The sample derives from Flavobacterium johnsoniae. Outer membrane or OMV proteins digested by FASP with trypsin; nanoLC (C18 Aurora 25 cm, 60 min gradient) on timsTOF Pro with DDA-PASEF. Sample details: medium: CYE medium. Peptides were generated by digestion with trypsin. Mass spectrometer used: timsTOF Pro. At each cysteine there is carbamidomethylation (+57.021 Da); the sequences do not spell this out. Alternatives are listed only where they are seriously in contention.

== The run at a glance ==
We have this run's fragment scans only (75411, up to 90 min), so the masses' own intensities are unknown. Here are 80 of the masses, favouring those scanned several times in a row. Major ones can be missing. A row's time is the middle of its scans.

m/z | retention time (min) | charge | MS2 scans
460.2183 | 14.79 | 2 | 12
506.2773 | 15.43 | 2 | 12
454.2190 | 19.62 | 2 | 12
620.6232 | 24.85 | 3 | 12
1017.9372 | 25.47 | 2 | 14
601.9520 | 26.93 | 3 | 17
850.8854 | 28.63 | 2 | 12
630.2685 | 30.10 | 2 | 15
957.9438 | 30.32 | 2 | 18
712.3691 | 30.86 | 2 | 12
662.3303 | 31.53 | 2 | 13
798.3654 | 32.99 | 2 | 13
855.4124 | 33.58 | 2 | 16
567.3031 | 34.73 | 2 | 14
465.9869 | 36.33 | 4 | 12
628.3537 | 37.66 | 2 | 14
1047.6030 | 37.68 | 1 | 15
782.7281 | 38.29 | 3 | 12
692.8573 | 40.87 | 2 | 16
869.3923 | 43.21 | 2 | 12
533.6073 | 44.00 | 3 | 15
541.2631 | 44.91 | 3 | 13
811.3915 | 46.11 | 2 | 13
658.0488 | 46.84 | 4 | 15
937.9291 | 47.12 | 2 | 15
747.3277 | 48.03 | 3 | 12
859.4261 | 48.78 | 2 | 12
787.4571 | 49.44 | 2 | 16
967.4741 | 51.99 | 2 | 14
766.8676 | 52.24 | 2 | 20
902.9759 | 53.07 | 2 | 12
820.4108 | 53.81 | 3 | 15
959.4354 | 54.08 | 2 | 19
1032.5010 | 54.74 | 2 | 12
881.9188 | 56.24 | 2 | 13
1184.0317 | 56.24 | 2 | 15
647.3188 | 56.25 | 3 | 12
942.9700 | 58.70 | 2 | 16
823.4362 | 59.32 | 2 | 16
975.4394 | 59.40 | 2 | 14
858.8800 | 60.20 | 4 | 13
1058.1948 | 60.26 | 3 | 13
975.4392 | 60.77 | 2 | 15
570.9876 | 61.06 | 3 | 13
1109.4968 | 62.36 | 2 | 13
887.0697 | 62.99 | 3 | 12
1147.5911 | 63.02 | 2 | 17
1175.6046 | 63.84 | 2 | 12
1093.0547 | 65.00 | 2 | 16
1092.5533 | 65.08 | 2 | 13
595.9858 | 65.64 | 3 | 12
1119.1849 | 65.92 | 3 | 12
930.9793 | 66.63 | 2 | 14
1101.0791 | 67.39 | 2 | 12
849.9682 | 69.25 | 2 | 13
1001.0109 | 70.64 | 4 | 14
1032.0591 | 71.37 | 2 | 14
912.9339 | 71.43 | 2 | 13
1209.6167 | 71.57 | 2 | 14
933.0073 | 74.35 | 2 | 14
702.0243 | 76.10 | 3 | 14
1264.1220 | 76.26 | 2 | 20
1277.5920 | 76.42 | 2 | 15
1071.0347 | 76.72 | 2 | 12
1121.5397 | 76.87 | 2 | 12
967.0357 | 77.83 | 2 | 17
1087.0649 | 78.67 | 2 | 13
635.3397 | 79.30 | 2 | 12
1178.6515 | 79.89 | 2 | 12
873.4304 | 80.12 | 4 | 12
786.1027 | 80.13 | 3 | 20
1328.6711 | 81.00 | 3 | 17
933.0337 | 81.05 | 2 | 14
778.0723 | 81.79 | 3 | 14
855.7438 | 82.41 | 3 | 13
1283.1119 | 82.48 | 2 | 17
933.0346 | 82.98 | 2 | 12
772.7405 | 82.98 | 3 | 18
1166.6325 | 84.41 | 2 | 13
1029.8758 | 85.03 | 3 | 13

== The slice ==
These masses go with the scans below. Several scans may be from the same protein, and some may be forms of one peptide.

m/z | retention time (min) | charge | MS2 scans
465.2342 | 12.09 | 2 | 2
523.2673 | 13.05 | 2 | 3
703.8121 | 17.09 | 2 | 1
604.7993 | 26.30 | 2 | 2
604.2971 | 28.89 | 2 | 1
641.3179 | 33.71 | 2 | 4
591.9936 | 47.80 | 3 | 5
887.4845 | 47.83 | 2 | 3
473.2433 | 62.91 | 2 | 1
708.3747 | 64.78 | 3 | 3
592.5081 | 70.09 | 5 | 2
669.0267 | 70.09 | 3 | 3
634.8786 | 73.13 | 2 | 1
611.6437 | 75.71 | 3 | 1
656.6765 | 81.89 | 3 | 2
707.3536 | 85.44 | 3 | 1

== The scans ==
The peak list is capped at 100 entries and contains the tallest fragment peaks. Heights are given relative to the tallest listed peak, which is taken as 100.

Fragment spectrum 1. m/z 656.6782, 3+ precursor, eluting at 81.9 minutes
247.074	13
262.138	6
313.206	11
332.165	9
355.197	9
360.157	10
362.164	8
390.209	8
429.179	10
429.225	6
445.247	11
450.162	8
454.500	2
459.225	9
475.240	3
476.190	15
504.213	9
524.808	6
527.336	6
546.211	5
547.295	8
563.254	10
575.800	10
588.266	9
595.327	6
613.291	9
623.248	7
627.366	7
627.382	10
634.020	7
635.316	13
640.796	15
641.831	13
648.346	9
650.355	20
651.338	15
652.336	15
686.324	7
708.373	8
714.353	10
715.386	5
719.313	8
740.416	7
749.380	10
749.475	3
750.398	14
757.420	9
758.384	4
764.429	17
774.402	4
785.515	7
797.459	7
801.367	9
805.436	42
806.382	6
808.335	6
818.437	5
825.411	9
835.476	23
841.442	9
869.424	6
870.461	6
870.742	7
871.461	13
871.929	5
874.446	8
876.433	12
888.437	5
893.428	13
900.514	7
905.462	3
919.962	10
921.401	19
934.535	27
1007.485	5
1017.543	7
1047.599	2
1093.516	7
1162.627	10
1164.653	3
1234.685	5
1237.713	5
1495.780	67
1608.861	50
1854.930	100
Peak assignments:
262.138: y2
651.338: y5
764.429: y6
835.476: y7
934.535: y8
1047.599: y9
1162.627: y10
1495.780: y13
1608.861: y14
870.461: y15(2+)
1854.930: y16
360.157: b3
588.266: b5
806.382: b7
921.401: b8
818.437: y7-17
332.165: a3
Top candidate: IDMLDFADLVALNKFDK (near certain)
Protein: Fused isobutyryl-CoA mutase (icmF, A5FHG1)

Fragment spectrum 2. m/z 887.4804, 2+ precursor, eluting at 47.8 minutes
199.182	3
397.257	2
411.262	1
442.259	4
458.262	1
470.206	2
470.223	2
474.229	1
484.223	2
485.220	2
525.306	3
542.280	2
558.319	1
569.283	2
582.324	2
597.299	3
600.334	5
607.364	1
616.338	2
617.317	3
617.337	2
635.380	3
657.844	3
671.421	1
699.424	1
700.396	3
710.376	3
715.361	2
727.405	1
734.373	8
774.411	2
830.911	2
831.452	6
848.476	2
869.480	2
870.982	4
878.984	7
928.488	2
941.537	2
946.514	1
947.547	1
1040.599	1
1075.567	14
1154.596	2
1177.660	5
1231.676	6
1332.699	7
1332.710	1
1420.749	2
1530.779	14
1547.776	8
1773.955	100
Peak assignments:
484.223: y4
597.299: y5
734.373: y6
946.514: y8
1075.567: y9
1231.676: y11
616.338: y11(2+)
1332.699: y12
710.376: y13(2+)
1547.776: y14
774.411: y14(2+)
442.259: b4
600.334: b6
1040.599: b10
1177.660: b11
657.844: y12-18(2+)
1530.779: y14-17
525.306: b5-18
582.324: b6-18
199.182: a2
878.984: precursor-17(2+)
1773.955: precursor
Top candidate: IIQSTGVEVIHLGHDR (near certain)
Protein: Fused isobutyryl-CoA mutase (icmF, A5FHG1)

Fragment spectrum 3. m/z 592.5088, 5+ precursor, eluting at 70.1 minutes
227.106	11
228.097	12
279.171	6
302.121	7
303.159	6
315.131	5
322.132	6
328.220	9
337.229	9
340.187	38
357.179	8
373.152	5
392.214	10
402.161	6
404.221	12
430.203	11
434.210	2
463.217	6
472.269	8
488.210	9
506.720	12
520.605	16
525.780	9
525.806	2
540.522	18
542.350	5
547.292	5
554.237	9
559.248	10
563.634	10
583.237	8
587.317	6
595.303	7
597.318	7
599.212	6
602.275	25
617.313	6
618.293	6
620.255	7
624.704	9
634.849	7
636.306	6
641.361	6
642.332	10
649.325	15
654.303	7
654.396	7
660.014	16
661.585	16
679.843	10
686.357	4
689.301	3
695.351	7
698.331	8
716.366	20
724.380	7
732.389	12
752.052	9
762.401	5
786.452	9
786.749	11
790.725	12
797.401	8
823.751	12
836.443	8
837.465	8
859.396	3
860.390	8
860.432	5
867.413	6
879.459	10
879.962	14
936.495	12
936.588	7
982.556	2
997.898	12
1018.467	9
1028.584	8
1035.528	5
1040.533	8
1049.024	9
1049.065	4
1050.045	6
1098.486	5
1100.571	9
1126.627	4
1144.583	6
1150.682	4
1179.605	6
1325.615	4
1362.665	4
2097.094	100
Peak assignments:
392.214: y4
859.396: y8
430.203: y8(2+)
1100.571: y10
1362.665: y12
879.459: y16(2+)
2097.094: y19
1049.065: y19(2+)
1179.605: y21(2+)
786.749: y21(3+)
472.269: b5
1040.533: y19-17(2+)
698.331: b7-17
315.131: internal-AEN
340.187: internal-PEI
402.161: internal-SAEN
587.317: internal-PVFDK
879.962: y16(2+) M+1
Top candidate: LISSAENFPEIAKPVFDKIHESNASSK (very likely)
Protein: Fused isobutyryl-CoA mutase (icmF, A5FHG1)

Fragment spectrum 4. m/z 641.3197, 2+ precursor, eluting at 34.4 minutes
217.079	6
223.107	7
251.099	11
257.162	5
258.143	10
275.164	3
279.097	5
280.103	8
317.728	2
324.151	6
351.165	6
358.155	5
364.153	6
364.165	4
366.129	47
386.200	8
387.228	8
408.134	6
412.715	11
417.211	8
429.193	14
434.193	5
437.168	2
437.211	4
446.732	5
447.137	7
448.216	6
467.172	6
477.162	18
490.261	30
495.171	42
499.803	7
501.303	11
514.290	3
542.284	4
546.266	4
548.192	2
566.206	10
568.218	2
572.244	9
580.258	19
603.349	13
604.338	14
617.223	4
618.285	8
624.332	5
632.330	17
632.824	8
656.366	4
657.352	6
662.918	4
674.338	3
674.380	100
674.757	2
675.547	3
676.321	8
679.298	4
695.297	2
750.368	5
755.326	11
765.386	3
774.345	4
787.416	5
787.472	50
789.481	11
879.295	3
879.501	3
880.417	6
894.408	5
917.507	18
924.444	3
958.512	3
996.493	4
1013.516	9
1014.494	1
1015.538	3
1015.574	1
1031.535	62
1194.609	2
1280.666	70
Peak assignments:
490.261: y4
603.349: y5
674.380: y6
787.472: y7
1031.535: y9
1194.609: y10
251.099: b2
366.129: b3
495.171: b4
679.298: b6
257.162: y2-18
258.143: y2-17
386.200: y3-17
656.366: y6-18
657.352: y6-17
1013.516: y9-18
1014.494: y9-17
477.162: b4-18
223.107: a2
279.097: internal-YD
Top candidate: SYDEIALSQQK (near certain)
Protein: Fused isobutyryl-CoA mutase (icmF, A5FHG1)

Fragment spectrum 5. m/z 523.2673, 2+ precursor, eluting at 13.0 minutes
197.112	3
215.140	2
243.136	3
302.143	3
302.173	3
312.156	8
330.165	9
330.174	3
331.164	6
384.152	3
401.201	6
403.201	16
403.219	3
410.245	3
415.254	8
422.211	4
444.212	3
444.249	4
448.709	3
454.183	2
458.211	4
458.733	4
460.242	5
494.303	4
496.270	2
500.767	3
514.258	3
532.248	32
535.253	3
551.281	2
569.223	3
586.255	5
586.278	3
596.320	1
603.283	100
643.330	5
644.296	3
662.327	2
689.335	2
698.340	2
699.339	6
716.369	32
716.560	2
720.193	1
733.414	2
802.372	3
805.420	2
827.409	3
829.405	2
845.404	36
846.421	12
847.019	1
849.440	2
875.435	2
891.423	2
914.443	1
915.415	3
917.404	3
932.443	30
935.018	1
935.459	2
Peak assignments:
403.201: y3
532.248: y4
603.283: y5
302.143: y5(2+)
716.369: y6
845.404: y7
932.443: y8
330.165: b3
643.330: b6
586.255: y5-17
699.339: y6-17
827.409: y7-18
914.443: y8-18
915.415: y8-17
458.211: y8-17(2+)
312.156: b3-18
496.270: b5-18
302.173: a3
514.258: precursor-18(2+)
401.201: internal-SEIA
Top candidate: LSEIAENNR (near certain)
Protein: Fused isobutyryl-CoA mutase (icmF, A5FHG1)

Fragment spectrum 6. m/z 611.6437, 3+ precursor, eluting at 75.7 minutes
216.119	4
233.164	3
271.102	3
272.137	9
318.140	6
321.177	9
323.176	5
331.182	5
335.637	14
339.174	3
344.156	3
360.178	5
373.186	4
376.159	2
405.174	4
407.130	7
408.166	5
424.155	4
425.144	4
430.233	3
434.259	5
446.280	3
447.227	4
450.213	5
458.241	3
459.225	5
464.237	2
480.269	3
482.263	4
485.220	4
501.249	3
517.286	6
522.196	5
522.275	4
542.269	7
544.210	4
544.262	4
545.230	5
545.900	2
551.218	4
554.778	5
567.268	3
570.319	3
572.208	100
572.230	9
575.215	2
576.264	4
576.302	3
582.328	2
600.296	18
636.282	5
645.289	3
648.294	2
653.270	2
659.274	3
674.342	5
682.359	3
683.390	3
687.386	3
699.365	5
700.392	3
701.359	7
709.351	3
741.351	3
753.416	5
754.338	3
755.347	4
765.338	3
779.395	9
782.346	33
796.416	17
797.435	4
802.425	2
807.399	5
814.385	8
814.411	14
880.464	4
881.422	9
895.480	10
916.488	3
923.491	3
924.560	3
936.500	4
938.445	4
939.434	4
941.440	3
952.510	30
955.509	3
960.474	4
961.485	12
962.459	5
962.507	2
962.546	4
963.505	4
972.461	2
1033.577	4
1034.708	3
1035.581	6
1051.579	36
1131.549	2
Peak assignments:
321.177: y3
434.259: y4
796.416: y7
895.480: y8
952.510: y9
1051.579: y10
425.144: b4
572.208: b5
782.346: b7
881.422: b8
938.445: b9
779.395: y7-17
1033.577: y10-18
517.286: y10-18(2+)
753.416: y14-18(2+)
407.130: b4-18
567.268: b11-18(2+)
Top candidate: HN[+0.9840]GDFPIVGVNTFLSSK (very likely)
Protein: Fused isobutyryl-CoA mutase (icmF, A5FHG1)

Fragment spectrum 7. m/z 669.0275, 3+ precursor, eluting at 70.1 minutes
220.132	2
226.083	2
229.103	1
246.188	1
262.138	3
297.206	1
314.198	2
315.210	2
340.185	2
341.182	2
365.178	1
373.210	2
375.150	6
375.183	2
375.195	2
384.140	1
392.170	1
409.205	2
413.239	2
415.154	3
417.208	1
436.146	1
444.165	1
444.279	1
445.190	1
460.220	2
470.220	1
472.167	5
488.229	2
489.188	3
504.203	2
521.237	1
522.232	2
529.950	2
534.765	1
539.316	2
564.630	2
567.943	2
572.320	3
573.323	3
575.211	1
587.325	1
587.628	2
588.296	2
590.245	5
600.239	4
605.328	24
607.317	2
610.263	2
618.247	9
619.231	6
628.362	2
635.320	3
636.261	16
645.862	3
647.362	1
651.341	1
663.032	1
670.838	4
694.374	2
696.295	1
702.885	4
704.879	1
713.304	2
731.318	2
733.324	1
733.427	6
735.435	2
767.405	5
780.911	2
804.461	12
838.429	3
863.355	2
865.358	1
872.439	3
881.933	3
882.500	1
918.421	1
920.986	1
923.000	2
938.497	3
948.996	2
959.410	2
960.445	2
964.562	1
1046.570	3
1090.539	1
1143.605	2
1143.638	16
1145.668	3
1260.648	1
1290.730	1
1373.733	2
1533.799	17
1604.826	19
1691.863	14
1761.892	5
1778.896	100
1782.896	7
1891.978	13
Peak assignments:
262.138: y2
409.205: y3
605.328: y5
733.427: y6
804.461: y7
1046.570: y9
1143.638: y10
572.320: y10(2+)
1290.730: y11
645.862: y11(2+)
702.885: y12(2+)
1533.799: y13
767.405: y13(2+)
1604.826: y14
1691.863: y15
1778.896: y16
1891.978: y17
587.325: y5-18
588.296: y5-17
694.374: y12-17(2+)
1761.892: y16-17
920.986: b17-18(2+)
663.032: precursor-18(3+)
340.185: internal-PEI
375.150: internal-SSAE
539.316: internal-PEIAK
Top candidate: LISSAENFPEIAKPVFDK (near certain)
Protein: Fused isobutyryl-CoA mutase (icmF, A5FHG1)

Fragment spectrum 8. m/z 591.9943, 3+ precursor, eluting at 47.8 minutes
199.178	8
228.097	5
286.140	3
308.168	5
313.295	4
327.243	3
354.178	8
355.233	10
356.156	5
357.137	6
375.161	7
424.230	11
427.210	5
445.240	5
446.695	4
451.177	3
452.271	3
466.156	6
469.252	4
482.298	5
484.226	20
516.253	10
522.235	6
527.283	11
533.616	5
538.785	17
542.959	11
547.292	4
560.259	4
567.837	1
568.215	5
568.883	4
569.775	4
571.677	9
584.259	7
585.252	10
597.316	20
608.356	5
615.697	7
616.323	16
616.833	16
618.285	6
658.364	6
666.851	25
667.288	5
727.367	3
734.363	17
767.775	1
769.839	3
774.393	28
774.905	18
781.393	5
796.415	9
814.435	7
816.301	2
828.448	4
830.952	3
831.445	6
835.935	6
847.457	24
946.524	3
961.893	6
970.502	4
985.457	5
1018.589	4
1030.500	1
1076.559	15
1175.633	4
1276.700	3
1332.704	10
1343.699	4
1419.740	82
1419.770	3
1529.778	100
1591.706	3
Same neutral mass as scan 2, in a different charge state and at about the same time. The peaks in common include that scan's y4, y6, y8, y11(2+), y12 and y14(2+).
Peak assignments:
427.210: y3
484.226: y4
597.316: y5
734.363: y6
847.457: y7
424.230: y7(2+)
946.524: y8
616.323: y11(2+)
1332.704: y12
666.851: y12(2+)
1419.740: y13
774.393: y14(2+)
830.952: y15(2+)
355.233: b3
828.448: b8
1529.778: y14-18
199.178: a2
327.243: a3
286.140: internal-GVE
Top candidate: IIQSTGVEVIHLGHDR (near certain)
Protein: Fused isobutyryl-CoA mutase (icmF, A5FHG1)

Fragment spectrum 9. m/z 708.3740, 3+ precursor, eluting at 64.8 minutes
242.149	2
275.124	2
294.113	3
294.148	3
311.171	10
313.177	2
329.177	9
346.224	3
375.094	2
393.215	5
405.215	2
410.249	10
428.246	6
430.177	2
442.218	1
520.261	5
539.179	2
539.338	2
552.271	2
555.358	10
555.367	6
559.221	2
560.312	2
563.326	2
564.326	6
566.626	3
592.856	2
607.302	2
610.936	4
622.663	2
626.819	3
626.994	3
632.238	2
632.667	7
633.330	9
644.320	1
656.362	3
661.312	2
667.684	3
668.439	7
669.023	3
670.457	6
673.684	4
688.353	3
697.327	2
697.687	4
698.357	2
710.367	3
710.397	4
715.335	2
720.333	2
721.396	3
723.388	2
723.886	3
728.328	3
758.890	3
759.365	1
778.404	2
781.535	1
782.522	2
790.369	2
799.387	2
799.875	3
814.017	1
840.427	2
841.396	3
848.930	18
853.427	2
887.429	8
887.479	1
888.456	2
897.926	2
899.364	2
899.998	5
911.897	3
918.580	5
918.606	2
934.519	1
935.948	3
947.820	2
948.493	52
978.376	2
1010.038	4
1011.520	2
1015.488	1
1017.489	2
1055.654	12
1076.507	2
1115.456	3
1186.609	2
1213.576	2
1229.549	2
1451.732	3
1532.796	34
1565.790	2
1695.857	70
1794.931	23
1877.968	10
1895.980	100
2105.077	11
Peak assignments:
555.358: y5
668.439: y6
781.535: y7
918.580: y8
1055.654: y9
592.856: y10(2+)
723.388: y12(2+)
1532.796: y13
1695.857: y14
1794.931: y15
1895.980: y16
948.493: y16(2+)
632.667: y16(3+)
329.177: b3
428.246: b4
728.328: b12(2+)
1877.968: y16-18
311.171: b3-18
661.312: b6-17
275.124: internal-HH
723.886: y12(2+) M+1
Top candidate: NITVYSTCEHHLLPIIGR (near certain)
Protein: GTP cyclohydrolase 1 (folE, A5FHM7)

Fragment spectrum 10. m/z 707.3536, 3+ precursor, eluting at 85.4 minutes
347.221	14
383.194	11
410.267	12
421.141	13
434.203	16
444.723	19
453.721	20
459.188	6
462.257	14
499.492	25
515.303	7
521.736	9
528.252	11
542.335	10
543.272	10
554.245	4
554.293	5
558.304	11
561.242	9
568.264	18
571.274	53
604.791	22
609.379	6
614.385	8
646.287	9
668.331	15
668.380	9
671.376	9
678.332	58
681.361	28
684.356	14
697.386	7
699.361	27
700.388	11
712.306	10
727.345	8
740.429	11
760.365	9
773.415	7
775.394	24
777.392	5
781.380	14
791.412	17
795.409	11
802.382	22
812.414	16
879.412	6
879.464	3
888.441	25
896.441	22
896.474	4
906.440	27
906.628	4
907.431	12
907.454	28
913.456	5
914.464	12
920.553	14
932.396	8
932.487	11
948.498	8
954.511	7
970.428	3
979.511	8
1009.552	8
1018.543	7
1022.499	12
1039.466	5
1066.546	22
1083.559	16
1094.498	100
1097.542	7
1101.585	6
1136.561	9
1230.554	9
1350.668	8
Peak assignments:
462.257: y4
678.332: y6
791.412: y7
906.440: y8
453.721: y8(2+)
1094.498: y10
775.394: y14(2+)
571.274: b5
684.356: b6
812.414: b7
913.456: b8
1083.559: b10
773.415: y7-18
888.441: y8-18
444.723: y8-18(2+)
554.245: b5-17
896.441: b8-17
1066.546: b10-17
Top candidate: DVENILQTLGMDLTDDSIK (near certain)
Protein: GTP cyclohydrolase 1 (folE, A5FHM7)

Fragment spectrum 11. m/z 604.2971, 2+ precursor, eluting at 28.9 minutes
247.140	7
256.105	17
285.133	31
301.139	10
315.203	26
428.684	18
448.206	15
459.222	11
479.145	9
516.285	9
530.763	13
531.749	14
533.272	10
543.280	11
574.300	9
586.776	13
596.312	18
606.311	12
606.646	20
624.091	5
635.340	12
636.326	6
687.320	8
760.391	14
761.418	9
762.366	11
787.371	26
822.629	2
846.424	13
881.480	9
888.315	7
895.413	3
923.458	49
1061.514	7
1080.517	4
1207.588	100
Peak assignments:
315.203: y3
574.300: y6
760.391: y8
923.458: y9
530.763: y10(2+)
285.133: b2
448.206: b3
762.366: b7
687.320: b6-18
1207.588: precursor
Top candidate: FHYVSAGMPAK (near certain)
Protein: Fused isobutyryl-CoA mutase (icmF, A5FHG1)

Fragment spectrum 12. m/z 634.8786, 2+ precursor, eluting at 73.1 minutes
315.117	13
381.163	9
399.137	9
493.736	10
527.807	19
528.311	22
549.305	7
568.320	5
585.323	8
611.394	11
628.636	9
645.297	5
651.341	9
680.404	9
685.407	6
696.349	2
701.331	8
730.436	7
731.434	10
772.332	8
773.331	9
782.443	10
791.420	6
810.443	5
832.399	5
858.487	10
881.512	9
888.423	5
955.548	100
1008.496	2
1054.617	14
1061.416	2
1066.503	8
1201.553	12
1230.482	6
Peak assignments:
730.436: y6
955.548: y8
1054.617: y9
527.807: y9(2+)
528.311: y9(2+) M+1
Top candidate: TLVPQVIEELK (very likely)
Protein: methylmalonyl-CoA mutase (Fjoh_0014, A5FP21)

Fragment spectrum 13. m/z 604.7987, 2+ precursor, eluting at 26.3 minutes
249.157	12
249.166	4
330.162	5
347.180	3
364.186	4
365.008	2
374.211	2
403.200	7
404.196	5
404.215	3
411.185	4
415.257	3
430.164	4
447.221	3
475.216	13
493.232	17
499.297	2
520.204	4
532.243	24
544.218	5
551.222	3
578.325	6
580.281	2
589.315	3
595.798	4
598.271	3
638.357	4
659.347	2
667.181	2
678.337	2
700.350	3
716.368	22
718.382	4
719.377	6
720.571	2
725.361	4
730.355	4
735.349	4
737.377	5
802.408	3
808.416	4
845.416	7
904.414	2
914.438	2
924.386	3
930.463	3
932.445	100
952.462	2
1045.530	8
Compared with scan 5, this peptide measures about 163.06 Da heavier. The peaks in common include that scan's y3, y4, y6, y7 and y8. Moved by the same mass: scan 5's b3 to 493.232 (b4 here).
Peak assignments:
403.200: y3
532.243: y4
716.368: y6
845.416: y7
932.445: y8
1045.530: y9
364.186: b3
493.232: b4
914.438: y8-18
475.216: b4-18
659.347: b6-18
249.157: a2
595.798: precursor-18(2+)
Top candidate: YLSEIAENNR (near certain)
Protein: Fused isobutyryl-CoA mutase (icmF, A5FHG1)

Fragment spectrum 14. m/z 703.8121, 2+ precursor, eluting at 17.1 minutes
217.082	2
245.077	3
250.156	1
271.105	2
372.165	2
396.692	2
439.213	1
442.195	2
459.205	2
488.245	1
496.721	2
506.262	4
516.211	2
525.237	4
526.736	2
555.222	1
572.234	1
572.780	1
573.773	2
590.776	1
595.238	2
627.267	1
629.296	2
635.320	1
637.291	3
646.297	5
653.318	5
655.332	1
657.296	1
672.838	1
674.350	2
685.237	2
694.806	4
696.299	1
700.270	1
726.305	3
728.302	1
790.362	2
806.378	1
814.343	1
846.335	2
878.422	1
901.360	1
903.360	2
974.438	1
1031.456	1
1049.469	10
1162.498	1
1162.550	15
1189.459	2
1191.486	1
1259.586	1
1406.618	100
Peak assignments:
506.262: y5
653.318: y6
439.213: y8(2+)
496.721: y9(2+)
1049.469: y10
525.237: y10(2+)
1162.550: y11
646.297: y12(2+)
245.077: b2
901.360: b8
1189.459: b11
595.238: b11(2+)
488.245: y5-18
635.320: y6-18
974.438: y9-18
1031.456: y10-18
572.780: y11-18(2+)
637.291: y12-18(2+)
217.082: a2
694.806: precursor-18(2+)
1406.618: precursor
372.165: internal-SHF
Top candidate: DEIGDSHFSSNAK (near certain)
Protein: GTP cyclohydrolase 1 (folE, A5FHM7)

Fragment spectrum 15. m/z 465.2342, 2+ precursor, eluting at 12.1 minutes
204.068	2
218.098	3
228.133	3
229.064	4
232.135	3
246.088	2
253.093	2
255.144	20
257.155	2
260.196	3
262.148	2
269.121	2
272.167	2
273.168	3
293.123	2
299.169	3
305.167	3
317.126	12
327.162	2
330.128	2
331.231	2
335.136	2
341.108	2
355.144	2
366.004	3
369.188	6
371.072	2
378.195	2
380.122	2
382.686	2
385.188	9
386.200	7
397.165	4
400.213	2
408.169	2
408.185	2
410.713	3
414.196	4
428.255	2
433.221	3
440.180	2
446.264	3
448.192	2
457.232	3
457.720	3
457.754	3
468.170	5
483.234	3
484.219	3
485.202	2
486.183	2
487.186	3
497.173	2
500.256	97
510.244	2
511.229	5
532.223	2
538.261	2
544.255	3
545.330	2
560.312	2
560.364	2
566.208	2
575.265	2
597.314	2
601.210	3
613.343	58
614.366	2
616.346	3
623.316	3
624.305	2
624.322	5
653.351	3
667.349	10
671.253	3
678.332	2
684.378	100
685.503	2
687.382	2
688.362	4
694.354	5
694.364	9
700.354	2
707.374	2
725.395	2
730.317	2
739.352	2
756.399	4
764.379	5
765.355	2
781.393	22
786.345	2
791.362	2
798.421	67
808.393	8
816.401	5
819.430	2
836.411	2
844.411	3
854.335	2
Peak assignments:
272.167: y2
500.256: y4
613.343: y5
684.378: y6
798.421: y7
246.088: b2
317.126: b3
544.255: b5
255.144: y2-17
369.188: y3-17
483.234: y4-17
667.349: y6-17
781.393: y7-17
229.064: b2-17
218.098: a2
228.133: internal-IN
299.169: internal-NAI
Top candidate: MNAINNPR (near certain)
Protein: Fused isobutyryl-CoA mutase (icmF, A5FHG1)

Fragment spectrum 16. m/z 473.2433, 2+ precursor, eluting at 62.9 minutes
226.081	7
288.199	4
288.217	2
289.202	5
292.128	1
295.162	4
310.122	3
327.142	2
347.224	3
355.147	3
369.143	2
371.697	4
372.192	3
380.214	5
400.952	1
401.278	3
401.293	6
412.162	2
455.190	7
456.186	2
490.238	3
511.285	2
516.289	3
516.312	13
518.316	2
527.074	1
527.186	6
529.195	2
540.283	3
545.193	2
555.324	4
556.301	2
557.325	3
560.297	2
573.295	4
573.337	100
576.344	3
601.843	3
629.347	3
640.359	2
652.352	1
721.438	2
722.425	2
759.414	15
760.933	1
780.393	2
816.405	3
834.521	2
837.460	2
Peak assignments:
288.199: y2
401.293: y3
516.312: y4
573.337: y5
759.414: y6
380.214: y6(2+)
545.193: b5
555.324: y5-18
556.301: y5-17
371.697: y6-17(2+)
355.147: b3-18
412.162: b4-18
527.186: b5-18
Top candidate: EGWGDILR (near certain)
Protein: Fused isobutyryl-CoA mutase (icmF, A5FHG1)

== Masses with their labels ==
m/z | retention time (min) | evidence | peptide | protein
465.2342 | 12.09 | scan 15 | MNAINNPR | icmF
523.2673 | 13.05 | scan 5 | LSEIAENNR | icmF
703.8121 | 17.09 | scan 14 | DEIGDSHFSSNAK | folE
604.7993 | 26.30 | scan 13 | YLSEIAENNR | icmF
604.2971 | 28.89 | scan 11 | FHYVSAGMPAK | icmF
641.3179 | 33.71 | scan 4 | SYDEIALSQQK | icmF
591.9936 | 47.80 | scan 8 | IIQSTGVEVIHLGHDR | icmF
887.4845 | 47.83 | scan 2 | IIQSTGVEVIHLGHDR | icmF
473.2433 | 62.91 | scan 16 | EGWGDILR | icmF
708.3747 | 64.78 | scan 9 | NITVYSTCEHHLLPIIGR | folE
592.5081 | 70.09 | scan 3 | LISSAENFPEIAKPVFDKIHESNASSK | icmF
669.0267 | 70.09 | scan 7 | LISSAENFPEIAKPVFDK | icmF
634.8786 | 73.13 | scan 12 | TLVPQVIEELK | methylmalonyl-CoA mutase (A5FP21)
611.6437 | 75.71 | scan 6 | HN[+0.9840]GDFPIVGVNTFLSSK | icmF
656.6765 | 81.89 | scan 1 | IDMLDFADLVALNKFDK | icmF
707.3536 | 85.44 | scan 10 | DVENILQTLGMDLTDDSIK | folE

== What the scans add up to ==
- Scans 1, 2, 3, 4, 5, 6, 7, 8, 11, 13, 15 and 16: 11 peptides of Fused isobutyryl-CoA mutase (icmF, A5FHG1). These scans cover residues 35-50, 169-195, 252-259, 331-347, 433-453, 569-576, 620-630 and 1046-1062 of its 1146 residues.
- Scans 9, 10 and 14: 3 peptides of GTP cyclohydrolase 1 (folE, A5FHM7). These scans cover residues 9-21, 43-61 and 104-121 of its 223 residues.